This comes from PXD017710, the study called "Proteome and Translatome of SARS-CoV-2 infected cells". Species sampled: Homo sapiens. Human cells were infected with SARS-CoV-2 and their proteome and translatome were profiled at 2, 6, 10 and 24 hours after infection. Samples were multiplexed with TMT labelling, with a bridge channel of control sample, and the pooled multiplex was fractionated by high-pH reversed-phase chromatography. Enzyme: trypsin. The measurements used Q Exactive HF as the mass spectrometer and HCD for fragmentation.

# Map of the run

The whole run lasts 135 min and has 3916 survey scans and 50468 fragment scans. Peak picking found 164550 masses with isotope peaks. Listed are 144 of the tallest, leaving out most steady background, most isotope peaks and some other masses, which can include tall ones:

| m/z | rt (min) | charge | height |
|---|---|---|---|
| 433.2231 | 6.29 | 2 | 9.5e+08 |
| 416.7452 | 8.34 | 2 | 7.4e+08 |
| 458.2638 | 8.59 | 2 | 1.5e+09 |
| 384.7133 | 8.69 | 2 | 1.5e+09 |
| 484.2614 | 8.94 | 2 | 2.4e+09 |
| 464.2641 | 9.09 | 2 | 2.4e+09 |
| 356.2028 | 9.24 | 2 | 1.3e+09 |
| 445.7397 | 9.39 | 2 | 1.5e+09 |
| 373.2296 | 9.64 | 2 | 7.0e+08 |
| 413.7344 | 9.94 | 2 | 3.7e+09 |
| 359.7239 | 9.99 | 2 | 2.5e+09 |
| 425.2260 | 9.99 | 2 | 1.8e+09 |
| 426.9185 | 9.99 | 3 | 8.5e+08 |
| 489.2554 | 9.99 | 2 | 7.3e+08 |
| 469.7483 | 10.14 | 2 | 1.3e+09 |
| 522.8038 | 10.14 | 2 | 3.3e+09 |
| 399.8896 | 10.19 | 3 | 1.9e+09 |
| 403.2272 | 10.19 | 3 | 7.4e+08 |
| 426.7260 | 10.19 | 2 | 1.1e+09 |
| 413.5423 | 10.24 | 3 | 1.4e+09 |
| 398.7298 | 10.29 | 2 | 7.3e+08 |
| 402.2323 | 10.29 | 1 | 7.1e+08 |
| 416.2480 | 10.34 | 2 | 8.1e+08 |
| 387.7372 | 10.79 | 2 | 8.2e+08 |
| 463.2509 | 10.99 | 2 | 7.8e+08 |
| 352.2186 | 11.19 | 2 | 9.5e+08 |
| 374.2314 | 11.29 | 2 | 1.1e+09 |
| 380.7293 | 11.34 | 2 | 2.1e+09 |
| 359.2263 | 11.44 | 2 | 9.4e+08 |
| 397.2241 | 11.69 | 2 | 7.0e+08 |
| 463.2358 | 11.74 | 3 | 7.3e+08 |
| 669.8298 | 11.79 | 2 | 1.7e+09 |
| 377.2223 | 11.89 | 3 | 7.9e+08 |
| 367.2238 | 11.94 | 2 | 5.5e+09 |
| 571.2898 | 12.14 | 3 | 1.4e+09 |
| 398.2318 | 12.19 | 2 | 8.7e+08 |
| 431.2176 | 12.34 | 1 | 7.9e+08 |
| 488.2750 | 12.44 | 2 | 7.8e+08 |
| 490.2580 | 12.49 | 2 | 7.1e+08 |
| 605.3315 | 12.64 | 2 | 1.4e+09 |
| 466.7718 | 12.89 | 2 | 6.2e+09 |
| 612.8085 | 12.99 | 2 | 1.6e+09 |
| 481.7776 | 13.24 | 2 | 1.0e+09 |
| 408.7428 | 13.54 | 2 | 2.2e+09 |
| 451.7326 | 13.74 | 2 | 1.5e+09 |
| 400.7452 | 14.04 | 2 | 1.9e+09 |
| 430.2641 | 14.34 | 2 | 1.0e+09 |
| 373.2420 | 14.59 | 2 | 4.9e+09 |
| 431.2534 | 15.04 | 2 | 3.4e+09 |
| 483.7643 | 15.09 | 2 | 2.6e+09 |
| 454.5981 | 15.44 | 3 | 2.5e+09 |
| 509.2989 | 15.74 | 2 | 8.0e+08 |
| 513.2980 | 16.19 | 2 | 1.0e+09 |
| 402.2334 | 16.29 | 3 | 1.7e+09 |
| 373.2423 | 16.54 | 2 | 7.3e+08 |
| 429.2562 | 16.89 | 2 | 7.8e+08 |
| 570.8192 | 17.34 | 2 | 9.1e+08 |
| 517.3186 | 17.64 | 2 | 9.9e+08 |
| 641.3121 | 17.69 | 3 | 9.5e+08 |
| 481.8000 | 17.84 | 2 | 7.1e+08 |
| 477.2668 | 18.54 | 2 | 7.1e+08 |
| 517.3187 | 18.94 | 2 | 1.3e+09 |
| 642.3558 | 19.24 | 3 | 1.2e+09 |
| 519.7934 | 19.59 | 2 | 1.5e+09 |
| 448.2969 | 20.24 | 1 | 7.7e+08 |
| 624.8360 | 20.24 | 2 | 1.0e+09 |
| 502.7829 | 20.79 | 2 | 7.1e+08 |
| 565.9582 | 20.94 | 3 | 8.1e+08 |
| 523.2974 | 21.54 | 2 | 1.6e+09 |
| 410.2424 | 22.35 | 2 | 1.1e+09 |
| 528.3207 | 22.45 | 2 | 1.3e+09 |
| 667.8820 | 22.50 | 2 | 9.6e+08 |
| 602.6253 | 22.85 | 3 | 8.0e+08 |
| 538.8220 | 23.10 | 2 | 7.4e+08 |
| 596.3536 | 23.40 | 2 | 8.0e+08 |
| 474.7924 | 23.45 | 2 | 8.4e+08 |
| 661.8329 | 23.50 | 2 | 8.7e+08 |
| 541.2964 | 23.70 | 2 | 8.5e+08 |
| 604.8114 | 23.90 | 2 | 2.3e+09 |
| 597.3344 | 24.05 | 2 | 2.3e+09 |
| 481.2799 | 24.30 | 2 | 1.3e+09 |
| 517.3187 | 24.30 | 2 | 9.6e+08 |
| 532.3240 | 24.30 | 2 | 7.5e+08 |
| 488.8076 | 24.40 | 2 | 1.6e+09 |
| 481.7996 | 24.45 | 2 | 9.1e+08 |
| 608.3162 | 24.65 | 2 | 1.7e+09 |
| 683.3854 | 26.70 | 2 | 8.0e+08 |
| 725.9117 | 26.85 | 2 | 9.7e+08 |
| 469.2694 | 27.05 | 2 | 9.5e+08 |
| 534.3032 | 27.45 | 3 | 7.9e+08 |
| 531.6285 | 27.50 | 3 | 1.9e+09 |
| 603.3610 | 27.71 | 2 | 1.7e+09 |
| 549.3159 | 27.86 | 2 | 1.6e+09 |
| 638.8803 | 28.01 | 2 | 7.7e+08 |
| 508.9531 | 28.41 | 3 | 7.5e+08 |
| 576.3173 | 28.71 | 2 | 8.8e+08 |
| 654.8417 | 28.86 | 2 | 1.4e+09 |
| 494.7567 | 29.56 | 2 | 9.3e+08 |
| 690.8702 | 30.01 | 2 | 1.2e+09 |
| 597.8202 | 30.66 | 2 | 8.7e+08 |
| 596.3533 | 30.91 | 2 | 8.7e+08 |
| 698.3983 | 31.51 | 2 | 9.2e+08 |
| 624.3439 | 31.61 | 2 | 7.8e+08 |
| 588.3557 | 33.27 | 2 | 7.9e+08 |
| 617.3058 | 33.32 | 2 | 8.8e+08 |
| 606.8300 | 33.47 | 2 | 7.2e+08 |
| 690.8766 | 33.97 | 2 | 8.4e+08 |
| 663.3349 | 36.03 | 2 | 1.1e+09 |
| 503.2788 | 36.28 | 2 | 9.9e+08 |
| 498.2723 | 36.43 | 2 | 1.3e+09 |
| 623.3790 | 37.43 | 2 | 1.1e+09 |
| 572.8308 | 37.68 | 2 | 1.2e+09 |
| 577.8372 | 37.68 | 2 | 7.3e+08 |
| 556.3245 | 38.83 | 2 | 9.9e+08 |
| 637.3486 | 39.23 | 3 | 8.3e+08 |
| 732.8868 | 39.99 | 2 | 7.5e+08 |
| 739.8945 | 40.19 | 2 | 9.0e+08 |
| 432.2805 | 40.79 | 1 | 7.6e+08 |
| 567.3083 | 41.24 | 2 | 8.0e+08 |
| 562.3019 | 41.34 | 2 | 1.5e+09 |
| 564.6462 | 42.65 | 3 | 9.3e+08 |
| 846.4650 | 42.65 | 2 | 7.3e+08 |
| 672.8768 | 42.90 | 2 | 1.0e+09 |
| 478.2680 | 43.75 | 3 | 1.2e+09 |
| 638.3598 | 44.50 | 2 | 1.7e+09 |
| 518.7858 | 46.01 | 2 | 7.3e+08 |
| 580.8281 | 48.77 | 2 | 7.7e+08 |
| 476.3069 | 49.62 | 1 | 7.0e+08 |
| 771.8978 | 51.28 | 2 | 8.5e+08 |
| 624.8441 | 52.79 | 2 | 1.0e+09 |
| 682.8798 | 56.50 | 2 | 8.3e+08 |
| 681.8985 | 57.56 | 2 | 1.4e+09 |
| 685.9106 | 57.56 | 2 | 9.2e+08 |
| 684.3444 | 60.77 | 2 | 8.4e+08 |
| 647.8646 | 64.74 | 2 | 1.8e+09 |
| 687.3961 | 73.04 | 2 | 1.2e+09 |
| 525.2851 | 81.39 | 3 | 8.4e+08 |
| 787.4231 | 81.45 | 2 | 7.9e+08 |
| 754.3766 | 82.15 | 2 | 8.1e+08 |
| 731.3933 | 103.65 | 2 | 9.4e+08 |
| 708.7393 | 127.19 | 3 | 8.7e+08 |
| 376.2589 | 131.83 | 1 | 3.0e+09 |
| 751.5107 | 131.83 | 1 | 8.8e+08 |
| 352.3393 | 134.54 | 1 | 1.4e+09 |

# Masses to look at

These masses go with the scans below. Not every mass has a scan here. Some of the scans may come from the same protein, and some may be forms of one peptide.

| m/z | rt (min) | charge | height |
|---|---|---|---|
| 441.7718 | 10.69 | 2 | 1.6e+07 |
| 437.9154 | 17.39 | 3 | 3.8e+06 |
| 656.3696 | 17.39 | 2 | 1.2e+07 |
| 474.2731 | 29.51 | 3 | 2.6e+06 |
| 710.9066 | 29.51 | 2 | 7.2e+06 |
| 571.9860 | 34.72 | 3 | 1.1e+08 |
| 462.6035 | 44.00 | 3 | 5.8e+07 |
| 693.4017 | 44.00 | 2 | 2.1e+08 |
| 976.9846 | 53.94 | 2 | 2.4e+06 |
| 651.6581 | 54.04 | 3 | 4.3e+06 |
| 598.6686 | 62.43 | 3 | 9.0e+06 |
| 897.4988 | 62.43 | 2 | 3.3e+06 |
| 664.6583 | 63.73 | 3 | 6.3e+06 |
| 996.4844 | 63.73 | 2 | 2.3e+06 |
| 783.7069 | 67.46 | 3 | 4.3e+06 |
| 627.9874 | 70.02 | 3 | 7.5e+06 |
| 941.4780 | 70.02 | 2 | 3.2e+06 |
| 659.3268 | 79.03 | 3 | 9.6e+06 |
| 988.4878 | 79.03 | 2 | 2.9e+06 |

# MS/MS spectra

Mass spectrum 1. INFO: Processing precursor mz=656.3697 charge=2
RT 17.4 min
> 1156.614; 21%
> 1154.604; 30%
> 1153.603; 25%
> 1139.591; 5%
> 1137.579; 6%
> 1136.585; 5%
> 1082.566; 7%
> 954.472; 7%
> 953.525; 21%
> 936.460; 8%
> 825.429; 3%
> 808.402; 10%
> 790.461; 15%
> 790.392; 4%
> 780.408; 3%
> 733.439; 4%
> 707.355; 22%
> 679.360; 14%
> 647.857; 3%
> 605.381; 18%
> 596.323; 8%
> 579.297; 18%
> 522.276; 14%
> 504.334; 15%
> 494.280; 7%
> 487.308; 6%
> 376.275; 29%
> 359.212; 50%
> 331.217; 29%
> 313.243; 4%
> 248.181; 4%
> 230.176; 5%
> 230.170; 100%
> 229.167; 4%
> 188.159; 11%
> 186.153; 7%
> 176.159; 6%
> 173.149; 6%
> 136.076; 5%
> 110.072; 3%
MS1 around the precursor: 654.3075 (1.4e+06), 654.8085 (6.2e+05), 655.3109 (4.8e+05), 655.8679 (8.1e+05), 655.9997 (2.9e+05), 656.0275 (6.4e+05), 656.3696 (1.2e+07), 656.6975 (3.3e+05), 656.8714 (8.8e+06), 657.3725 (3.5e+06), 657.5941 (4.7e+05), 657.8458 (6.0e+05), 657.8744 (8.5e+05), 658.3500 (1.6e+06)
Annotation:
y1 +K[+229.1629] 376.28
y2 +Q 504.33
y3 +T 605.38
y4 +Q 733.44
y5 +G 790.46
y6 +Y 953.53
b1 +[+229.1629]-E 359.21
b2 +Y 522.28
b3 +G 579.30
b4 +Q 707.36
b5 +T 808.40
b6 +Q 936.46
y2-NH3 487.31
b5-H2O 790.39
a1 331.22
a2 494.28
a4 679.36
a5 780.41
parent-NH3 2+ 647.86
immonium Y 136.08
intact tag 230.17
Assignment: [+229.1629]-EYGQTQK[+229.1629]
Certainty: 0.99
From: 2-oxoisovalerate dehydrogenase subunit beta, mitochondrial (BCKDHB, P21953)

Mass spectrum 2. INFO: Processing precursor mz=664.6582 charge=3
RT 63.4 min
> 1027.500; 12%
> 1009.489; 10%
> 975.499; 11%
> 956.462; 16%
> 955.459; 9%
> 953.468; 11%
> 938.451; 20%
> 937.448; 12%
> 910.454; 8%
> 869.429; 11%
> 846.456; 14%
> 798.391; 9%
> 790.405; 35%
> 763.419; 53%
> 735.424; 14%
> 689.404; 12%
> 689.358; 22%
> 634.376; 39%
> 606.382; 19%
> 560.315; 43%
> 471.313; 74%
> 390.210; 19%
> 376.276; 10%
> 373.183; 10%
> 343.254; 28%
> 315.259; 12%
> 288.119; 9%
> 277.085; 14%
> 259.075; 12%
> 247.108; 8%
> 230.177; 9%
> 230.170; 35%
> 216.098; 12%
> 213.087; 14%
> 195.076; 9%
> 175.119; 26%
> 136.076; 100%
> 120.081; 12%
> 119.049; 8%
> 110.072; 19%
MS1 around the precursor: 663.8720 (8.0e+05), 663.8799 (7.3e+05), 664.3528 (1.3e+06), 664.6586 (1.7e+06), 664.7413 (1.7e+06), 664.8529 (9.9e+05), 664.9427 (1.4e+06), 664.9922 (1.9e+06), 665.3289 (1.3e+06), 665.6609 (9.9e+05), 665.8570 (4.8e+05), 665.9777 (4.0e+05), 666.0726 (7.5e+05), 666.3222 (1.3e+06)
Annotation:
y1 +R 175.12
y3 +SQ 390.21
y5 +GI 560.32
y6 +E 689.36
y7 +T 790.41
y8 +Y 953.47
b1 +[+229.1629]-I 343.25
b2 +Q 471.31
b3 +Y 634.38
b4 +E 763.42
b5 +M[+15.9949] 910.45
y3-NH3 373.18
b5-CH4SO 846.46
b6-CH4SO 975.50
a1 315.26
a3 606.38
a4 735.42
internal SQ 216.10
internal EM[+15.9949]-H2O 259.08
internal EM[+15.9949] 277.09
internal TEG 288.12
immonium Y 136.08
intact tag 230.17
Assignment: [+229.1629]-IQYEM[+15.9949]EYTEGISQR
Certainty: 0.99
From: Mitochondrial fission factor (MFF, Q9GZY8)

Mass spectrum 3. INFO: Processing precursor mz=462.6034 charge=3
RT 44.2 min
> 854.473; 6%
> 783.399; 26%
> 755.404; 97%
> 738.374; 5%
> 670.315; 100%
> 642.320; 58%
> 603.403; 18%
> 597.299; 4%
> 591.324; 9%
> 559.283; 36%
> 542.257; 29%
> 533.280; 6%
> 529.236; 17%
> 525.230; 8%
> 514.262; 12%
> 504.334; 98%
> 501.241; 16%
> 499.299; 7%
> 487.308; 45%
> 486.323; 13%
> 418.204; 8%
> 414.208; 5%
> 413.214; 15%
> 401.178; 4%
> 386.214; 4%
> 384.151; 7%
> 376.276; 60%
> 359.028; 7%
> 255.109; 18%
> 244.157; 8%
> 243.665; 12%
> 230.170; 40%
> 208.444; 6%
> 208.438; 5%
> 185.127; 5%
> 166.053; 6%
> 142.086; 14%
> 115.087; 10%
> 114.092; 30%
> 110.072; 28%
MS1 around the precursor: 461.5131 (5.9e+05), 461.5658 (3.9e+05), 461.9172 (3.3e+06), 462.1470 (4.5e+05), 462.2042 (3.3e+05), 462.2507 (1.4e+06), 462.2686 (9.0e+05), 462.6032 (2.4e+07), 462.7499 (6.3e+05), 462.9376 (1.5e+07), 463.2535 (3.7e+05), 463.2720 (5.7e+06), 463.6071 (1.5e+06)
Annotation:
y1 +K[+229.1629] 376.28
y2 +Q 504.33
y3 +V 603.40
b1 +[+42.0106]-V 142.09
b3 +DR 413.21
b4 +E 542.26
b5 +Q 670.32
b6 +L 783.40
y2-H2O 486.32
y2-NH3 487.31
y2-NH3 2+ 244.16
b4-NH3 525.23
a1 114.09
a4 514.26
a5 642.32
a6 755.40
internal DRE 401.18
internal REQ 414.21
internal DREQ 529.24
intact tag 230.17
Assignment: [+42.0106]-VDREQLVQK[+229.1629]
Certainty: 0.99
From: 14-3-3 protein gamma (YWHAG, P61981)

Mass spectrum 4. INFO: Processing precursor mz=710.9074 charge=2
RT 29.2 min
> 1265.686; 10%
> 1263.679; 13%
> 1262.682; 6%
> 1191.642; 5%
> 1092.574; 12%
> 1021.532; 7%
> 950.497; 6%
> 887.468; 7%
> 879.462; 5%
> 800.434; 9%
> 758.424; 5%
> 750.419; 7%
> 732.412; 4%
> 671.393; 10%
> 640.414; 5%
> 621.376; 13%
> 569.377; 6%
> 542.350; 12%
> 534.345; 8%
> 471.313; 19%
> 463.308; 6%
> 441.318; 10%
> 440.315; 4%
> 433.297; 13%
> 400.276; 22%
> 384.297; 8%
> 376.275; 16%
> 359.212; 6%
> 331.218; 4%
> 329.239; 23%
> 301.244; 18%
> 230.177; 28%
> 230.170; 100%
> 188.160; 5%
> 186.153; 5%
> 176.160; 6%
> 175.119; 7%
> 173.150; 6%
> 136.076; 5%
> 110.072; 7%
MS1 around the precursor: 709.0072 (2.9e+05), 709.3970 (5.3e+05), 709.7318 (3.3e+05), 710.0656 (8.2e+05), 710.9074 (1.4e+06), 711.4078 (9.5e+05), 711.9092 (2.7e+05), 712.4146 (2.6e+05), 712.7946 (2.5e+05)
Annotation:
y1 +K[+229.1629] 376.28
y2 +G 433.30
y3 +T 534.35
y4 +S 621.38
y5 +E 750.42
y6 +E 879.46
y7 +A 950.50
y8 +A 1021.53
y9 +A 1092.57
b1 +[+229.1629]-V 329.24
b2 +A 400.28
b3 +A 471.31
b4 +A 542.35
b5 +E 671.39
b6 +E 800.43
b7 +S 887.47
y5-H2O 732.41
a1 301.24
intact tag 230.17
Assignment: [+229.1629]-VAAAEESTGK[+229.1629]
Certainty: 0.99
From: Copine-7 (CPNE7, Q9UBL6)

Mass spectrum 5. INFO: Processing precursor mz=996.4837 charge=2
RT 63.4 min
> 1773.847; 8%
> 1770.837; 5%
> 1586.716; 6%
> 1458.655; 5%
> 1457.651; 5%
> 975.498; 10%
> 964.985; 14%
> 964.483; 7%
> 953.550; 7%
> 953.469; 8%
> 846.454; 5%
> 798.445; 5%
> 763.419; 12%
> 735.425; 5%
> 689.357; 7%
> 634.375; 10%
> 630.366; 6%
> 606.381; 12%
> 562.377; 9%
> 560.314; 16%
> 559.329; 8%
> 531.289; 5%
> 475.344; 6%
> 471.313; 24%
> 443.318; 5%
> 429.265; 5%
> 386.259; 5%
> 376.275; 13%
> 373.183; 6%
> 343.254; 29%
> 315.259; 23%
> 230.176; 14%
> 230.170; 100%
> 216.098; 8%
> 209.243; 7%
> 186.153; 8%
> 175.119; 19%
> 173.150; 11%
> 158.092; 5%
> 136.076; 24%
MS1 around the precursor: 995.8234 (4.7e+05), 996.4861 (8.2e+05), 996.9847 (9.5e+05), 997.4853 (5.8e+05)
Same neutral mass as scan 2, in a different charge state and at about the same time. Shared peaks include that scan's b1, b2, b3, b4, y1, y5, y6 and y8.
Annotation:
y1 +R 175.12
y5 560.31
y6 +E 689.36
y8 +YT 953.47
b1 +[+229.1629]-I 343.25
b2 +Q 471.31
b3 +Y 634.38
b4 +E 763.42
y1-NH3 158.09
y3-NH3 373.18
y12-CH4SO 1457.65
b5-CH4SO 846.45
b6-CH4SO 975.50
a1 315.26
a2 443.32
a3 606.38
a4 735.43
parent-CH4SO 2+ 964.48
internal SQ 216.10
immonium Y 136.08
intact tag 230.17
parent-CH4SO 2+ 13C 964.99
y12-CH4SO 13C 1458.66
Assignment: [+229.1629]-IQYEM[+15.9949]EYTEGISQR
Certainty: 0.99
From: Mitochondrial fission factor (MFF, Q9GZY8)

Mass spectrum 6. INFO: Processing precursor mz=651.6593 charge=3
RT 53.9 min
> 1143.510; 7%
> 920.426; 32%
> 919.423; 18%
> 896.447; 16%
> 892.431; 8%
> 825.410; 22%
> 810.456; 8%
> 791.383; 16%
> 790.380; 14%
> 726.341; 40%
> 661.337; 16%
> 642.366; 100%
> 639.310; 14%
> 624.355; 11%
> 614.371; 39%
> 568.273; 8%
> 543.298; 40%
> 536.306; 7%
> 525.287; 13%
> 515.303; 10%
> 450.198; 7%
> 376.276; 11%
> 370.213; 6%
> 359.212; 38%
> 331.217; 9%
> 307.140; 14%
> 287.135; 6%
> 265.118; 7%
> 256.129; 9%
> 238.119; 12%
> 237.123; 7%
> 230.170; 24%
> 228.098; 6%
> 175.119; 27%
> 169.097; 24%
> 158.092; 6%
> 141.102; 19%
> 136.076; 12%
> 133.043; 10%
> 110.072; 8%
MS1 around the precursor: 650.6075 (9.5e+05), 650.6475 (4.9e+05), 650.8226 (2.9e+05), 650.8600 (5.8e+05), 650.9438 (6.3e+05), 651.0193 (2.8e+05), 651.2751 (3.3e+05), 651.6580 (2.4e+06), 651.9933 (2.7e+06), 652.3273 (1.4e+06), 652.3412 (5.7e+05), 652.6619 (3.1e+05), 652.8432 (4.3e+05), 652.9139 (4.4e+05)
Annotation:
y1 +R 175.12
y4 +TYE 568.27
y5 +A 639.31
y6 +S 726.34
y7 +V 825.41
y8 +A 896.45
y10 +SC[+57.0215] 1143.51
b1 +[+229.1629]-E 359.21
b3 +PS 543.30
b4 +V 642.37
b6 +PA 810.46
y1-NH3 158.09
y2-NH3 287.14
y3-NH3 450.20
b3-H2O 525.29
b4-H2O 624.36
a1 331.22
a3 515.30
a4 614.37
internal PA-CO 141.10
internal PA 169.10
internal TY-CO 237.12
internal PAS-H2O 238.12
internal PAS 256.13
internal TY 265.12
immonium C(cam) 133.04
immonium Y 136.08
intact tag 230.17
Assignment: [+229.1629]-EPSVPASC[+57.0215]AVSATYER
Certainty: 0.99
From: La-related protein 4B (LARP4B, Q92615)

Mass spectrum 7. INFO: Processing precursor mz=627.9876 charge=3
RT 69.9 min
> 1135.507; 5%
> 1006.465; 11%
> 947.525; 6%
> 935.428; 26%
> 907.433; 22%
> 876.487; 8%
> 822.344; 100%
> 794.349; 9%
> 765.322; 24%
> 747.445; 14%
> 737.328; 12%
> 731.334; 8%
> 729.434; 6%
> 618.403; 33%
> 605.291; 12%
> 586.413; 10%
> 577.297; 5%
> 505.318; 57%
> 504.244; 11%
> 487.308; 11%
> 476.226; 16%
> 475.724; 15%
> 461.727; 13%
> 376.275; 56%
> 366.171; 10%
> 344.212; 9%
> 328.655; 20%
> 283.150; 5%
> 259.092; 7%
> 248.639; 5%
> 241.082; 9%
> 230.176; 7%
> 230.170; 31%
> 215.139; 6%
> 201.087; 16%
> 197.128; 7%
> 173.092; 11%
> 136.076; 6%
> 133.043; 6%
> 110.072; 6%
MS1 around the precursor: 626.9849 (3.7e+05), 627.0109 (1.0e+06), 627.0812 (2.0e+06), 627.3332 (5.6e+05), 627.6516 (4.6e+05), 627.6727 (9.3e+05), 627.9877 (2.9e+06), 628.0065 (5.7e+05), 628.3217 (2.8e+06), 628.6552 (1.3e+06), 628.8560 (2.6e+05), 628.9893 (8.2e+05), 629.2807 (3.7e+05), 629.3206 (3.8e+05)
Annotation:
y1 +K[+229.1629] 376.28
y2 +E 505.32
y3 +L 618.40
y4 +E 747.45
y5 +E 876.49
y6 +A 947.53
b1 +[+229.1629]-N 344.21
b2 +C[+57.0215] 504.24
b3 +T 605.29
b4 +C[+57.0215] 765.32
b5 +G 822.34
b6 +L 935.43
b7 +A 1006.47
b8 +E 1135.51
y2-H2O 487.31
y4-H2O 729.43
a3 577.30
a4 737.33
a5 794.35
a6 907.43
internal AE-CO 173.09
internal AE 201.09
internal EE-H2O 241.08
internal EE 259.09
immonium C(cam) 133.04
intact tag 230.17
Assignment: [+229.1629]-NC[+57.0215]TC[+57.0215]GLAEELEK[+229.1629]
Certainty: 0.99
From: Anamorsin (CIAPIN1, Q6FI81)

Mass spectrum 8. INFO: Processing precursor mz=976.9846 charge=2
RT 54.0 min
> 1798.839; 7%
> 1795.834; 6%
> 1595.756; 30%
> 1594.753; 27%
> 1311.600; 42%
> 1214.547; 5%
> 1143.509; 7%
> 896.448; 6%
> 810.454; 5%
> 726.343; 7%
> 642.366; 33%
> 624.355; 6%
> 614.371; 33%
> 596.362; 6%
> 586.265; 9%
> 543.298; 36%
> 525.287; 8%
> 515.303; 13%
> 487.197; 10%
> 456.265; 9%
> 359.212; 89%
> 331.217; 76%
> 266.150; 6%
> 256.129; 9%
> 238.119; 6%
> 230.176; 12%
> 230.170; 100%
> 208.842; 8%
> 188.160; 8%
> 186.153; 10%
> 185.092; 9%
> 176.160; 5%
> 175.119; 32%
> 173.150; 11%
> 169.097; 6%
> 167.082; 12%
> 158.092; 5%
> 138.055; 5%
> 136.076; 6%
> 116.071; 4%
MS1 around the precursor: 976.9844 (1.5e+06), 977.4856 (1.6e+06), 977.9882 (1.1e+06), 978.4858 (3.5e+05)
The same neutral mass as scan 6, at another charge and at about the same time. The peaks in common include that scan's b1, b3, b4, b6, y1, y6, y8 and y10.
Annotation:
y1 +R 175.12
y6 726.34
y8 +AV 896.45
y10 +SC[+57.0215] 1143.51
y11 +A 1214.55
y12 +P 1311.60
y15 +PSV 1594.75
b1 +[+229.1629]-E 359.21
b2 +P 456.27
b3 +S 543.30
b4 +V 642.37
b6 +PA 810.45
y1-NH3 158.09
b3-H2O 525.29
b4-H2O 624.36
a1 331.22
a3 515.30
a4 614.37
internal PS-H2O 167.08
internal PA 169.10
internal PS 185.09
internal PAS-H2O 238.12
internal PAS 256.13
internal PASC[+57.0215]A 487.20
internal PASC[+57.0215]AV 586.27
immonium Y 136.08
intact tag 230.17
y15 13C 1595.76
Assignment: [+229.1629]-EPSVPASC[+57.0215]AVSATYER
Certainty: 0.99
From: La-related protein 4B (LARP4B, Q92615)

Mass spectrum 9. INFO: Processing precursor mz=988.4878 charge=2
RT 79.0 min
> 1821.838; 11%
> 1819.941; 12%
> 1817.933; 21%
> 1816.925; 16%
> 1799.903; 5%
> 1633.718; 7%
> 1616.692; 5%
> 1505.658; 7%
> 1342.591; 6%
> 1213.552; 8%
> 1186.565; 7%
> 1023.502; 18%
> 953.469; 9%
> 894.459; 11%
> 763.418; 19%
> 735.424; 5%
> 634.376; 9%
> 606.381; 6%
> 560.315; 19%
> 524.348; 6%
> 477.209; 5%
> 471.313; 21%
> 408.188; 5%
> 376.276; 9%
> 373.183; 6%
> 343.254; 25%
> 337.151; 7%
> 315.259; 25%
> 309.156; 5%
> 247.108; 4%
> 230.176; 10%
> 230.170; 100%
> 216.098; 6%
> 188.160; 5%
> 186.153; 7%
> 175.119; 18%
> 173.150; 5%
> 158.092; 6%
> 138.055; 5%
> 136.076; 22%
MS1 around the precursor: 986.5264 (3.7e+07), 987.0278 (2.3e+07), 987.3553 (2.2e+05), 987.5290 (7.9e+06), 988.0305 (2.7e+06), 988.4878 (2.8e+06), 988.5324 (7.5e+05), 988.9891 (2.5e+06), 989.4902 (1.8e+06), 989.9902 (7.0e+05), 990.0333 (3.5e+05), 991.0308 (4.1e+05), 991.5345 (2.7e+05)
Relative to scan 2, this peptide measures about 15.99 Da lighter. Shared peaks include scan 2's b1, b2, b3, b4, y1, y5 and y8. Shifted by that mass: that scan's b5 to 894.46.
Annotation:
y1 +R 175.12
y5 560.32
y8 +YTE 953.47
y10 +ME 1213.55
y11 +E 1342.59
y12 +Y 1505.66
y13 +Q 1633.72
b1 +[+229.1629]-I 343.25
b2 +Q 471.31
b3 +Y 634.38
b4 +E 763.42
b5 +M 894.46
b6 +E 1023.50
b7 +Y 1186.57
y1-NH3 158.09
y3-NH3 373.18
y13-NH3 1616.69
a1 315.26
a3 606.38
a4 735.42
internal SQ 216.10
immonium Y 136.08
intact tag 230.17
Assignment: [+229.1629]-IQYEMEYTEGISQR
Certainty: 0.99
From: Mitochondrial fission factor (MFF, Q9GZY8)

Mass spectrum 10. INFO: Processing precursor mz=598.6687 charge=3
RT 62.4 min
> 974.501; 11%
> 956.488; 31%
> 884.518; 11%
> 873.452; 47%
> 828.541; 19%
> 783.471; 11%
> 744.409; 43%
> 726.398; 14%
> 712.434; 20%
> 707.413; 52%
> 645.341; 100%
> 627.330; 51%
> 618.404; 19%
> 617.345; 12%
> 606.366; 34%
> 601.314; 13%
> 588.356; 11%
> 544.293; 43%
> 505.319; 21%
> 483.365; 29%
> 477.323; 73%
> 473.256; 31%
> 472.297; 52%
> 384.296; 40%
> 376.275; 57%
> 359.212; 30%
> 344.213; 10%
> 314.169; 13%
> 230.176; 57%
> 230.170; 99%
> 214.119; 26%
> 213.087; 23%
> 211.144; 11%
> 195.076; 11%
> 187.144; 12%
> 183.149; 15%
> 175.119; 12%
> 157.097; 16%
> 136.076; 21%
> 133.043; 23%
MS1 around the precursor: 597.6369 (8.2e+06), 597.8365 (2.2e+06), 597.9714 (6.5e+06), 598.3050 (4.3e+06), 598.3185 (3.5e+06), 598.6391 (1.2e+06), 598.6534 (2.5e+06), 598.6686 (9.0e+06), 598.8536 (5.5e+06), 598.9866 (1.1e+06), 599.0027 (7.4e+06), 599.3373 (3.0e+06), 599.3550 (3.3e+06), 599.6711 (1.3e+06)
Annotation:
y1 +K[+229.1629] 376.28
y2 +T 477.32
y3 +E 606.37
y4 +T 707.41
b1 +[+229.1629]-N 344.21
b2 +E 473.26
b3 +A 544.29
b4 +T 645.34
b5 +V 744.41
b6 +E 873.45
b7 +T 974.50
y3-H2O 588.36
y9-NH3 2+ 617.35
b4-H2O 627.33
b5-H2O 726.40
b7-H2O 956.49
intact tag 230.17
Assignment: [+229.1629]-NEATVETLTETK[+229.1629]
Certainty: 0.99
From: ATP-dependent RNA helicase DDX24 (DDX24, Q9GZR7)

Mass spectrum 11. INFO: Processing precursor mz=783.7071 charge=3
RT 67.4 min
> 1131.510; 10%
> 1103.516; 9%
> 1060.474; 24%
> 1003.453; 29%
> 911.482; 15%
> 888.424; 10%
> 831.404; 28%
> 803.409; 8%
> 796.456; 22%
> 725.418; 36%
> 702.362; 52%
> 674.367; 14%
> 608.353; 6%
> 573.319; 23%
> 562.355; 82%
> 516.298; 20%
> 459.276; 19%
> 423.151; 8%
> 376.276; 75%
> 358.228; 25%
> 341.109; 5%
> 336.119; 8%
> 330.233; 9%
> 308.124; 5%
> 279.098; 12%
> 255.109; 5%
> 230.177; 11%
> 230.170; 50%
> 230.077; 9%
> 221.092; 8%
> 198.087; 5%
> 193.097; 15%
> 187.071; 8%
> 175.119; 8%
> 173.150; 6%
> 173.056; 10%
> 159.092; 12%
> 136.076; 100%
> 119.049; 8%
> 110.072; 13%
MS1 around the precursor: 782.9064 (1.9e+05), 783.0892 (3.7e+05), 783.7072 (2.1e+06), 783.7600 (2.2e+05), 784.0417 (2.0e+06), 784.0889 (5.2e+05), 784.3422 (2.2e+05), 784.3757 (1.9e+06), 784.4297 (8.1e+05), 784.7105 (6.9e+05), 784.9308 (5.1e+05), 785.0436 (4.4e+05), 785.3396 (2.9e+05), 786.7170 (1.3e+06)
Annotation:
y1 +K[+229.1629] 376.28
y2 +W 562.36
y3 +Y 725.42
y4 +A 796.46
y5 +D 911.48
b1 +[+229.1629]-Q 358.23
b2 +T 459.28
b3 +G 516.30
b4 +G 573.32
b5 +E 702.36
b6 +E 831.40
b7 +G 888.42
b8 +D 1003.45
b9 +G 1060.47
b10 +A 1131.51
a1 330.23
a5 674.37
a6 803.41
a10 1103.52
internal GD 173.06
internal GE 187.07
internal GY-CO 193.10
internal GY 221.09
internal GDG 230.08
internal YD 279.10
internal SGY 308.12
internal GYD 336.12
internal SGYD 423.15
immonium Y 136.08
immonium W 159.09
intact tag 230.17
Assignment: [+229.1629]-QTGGEEGDGASGYDAYWK[+229.1629]
Certainty: 0.99
From: Zinc finger protein 330 (ZNF330, Q9Y3S2)

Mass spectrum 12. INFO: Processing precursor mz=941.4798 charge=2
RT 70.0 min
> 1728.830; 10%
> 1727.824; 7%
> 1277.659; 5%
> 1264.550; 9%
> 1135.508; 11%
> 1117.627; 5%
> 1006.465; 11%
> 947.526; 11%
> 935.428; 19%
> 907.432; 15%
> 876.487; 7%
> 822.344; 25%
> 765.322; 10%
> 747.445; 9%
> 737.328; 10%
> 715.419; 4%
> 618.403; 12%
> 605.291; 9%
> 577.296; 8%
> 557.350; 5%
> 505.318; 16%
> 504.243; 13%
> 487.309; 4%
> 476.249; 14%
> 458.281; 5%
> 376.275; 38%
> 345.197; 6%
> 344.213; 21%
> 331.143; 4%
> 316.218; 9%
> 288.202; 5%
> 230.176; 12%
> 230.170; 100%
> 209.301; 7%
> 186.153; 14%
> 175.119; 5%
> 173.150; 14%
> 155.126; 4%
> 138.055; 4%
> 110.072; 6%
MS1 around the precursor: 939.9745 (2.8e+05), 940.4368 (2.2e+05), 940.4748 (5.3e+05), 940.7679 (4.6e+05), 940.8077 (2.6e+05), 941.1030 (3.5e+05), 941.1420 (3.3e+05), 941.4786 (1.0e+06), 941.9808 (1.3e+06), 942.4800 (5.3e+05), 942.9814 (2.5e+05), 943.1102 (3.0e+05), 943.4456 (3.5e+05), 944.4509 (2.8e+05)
The same neutral mass as scan 7, in a different charge state and at about the same time. The peaks in common include scan 7's b7, b8, y1, y2, y3, y4, y5 and y6.
Annotation:
y1 +K[+229.1629] 376.28
y2 +E 505.32
y3 +L 618.40
y4 +E 747.45
y5 +E 876.49
y6 +A 947.53
y8 +GL 1117.63
y9 +C[+57.0215] 1277.66
b1 +[+229.1629]-N 344.21
b2 +C[+57.0215] 504.24
b3 +T 605.29
b4 +C[+57.0215] 765.32
b5 +G 822.34
b6 +L 935.43
b7 +A 1006.47
b8 +E 1135.51
b9 +E 1264.55
y2-H2O 487.31
a1 316.22
a2 476.25
a3 577.30
a4 737.33
a6 907.43
internal C[+57.0215]GL 331.14
intact tag 230.17
Assignment: [+229.1629]-NC[+57.0215]TC[+57.0215]GLAEELEK[+229.1629]
Certainty: 0.99
From: Anamorsin (CIAPIN1, Q6FI81)

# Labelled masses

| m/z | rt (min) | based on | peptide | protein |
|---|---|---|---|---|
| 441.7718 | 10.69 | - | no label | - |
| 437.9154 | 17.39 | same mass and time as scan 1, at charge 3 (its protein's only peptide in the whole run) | [+229.1629]-EYGQTQK[+229.1629] | BCKDHB (rests on one peptide) |
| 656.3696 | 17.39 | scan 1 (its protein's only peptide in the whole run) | [+229.1629]-EYGQTQK[+229.1629] | BCKDHB (rests on one peptide) |
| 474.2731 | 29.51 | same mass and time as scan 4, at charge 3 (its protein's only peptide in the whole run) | [+229.1629]-VAAAEESTGK[+229.1629] | CPNE7 (rests on one peptide) |
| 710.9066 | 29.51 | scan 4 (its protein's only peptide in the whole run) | [+229.1629]-VAAAEESTGK[+229.1629] | CPNE7 (rests on one peptide) |
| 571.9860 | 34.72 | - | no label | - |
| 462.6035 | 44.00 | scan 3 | [+42.0106]-VDREQLVQK[+229.1629] | YWHAG |
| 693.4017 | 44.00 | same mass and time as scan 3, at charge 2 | [+42.0106]-VDREQLVQK[+229.1629] | YWHAG |
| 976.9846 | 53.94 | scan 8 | [+229.1629]-EPSVPASC[+57.0215]AVSATYER | LARP4B |
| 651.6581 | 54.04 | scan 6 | [+229.1629]-EPSVPASC[+57.0215]AVSATYER | LARP4B |
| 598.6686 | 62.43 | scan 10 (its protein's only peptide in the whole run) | [+229.1629]-NEATVETLTETK[+229.1629] | DDX24 (rests on one peptide) |
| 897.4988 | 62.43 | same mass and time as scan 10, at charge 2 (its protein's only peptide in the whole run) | [+229.1629]-NEATVETLTETK[+229.1629] | DDX24 (rests on one peptide) |
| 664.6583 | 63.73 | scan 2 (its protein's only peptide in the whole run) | [+229.1629]-IQYEM[+15.9949]EYTEGISQR | MFF (rests on one peptide) |
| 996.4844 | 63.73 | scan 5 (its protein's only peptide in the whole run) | [+229.1629]-IQYEM[+15.9949]EYTEGISQR | MFF (rests on one peptide) |
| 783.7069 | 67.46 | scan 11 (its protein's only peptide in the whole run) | [+229.1629]-QTGGEEGDGASGYDAYWK[+229.1629] | ZNF330 (rests on one peptide) |
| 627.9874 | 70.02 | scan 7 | [+229.1629]-NC[+57.0215]TC[+57.0215]GLAEELEK[+229.1629] | CIAPIN1 |
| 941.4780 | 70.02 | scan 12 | [+229.1629]-NC[+57.0215]TC[+57.0215]GLAEELEK[+229.1629] | CIAPIN1 |
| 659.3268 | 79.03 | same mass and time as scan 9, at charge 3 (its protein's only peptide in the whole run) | [+229.1629]-IQYEMEYTEGISQR | MFF (rests on one peptide) |
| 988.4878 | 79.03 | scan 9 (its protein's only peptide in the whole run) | [+229.1629]-IQYEMEYTEGISQR | MFF (rests on one peptide) |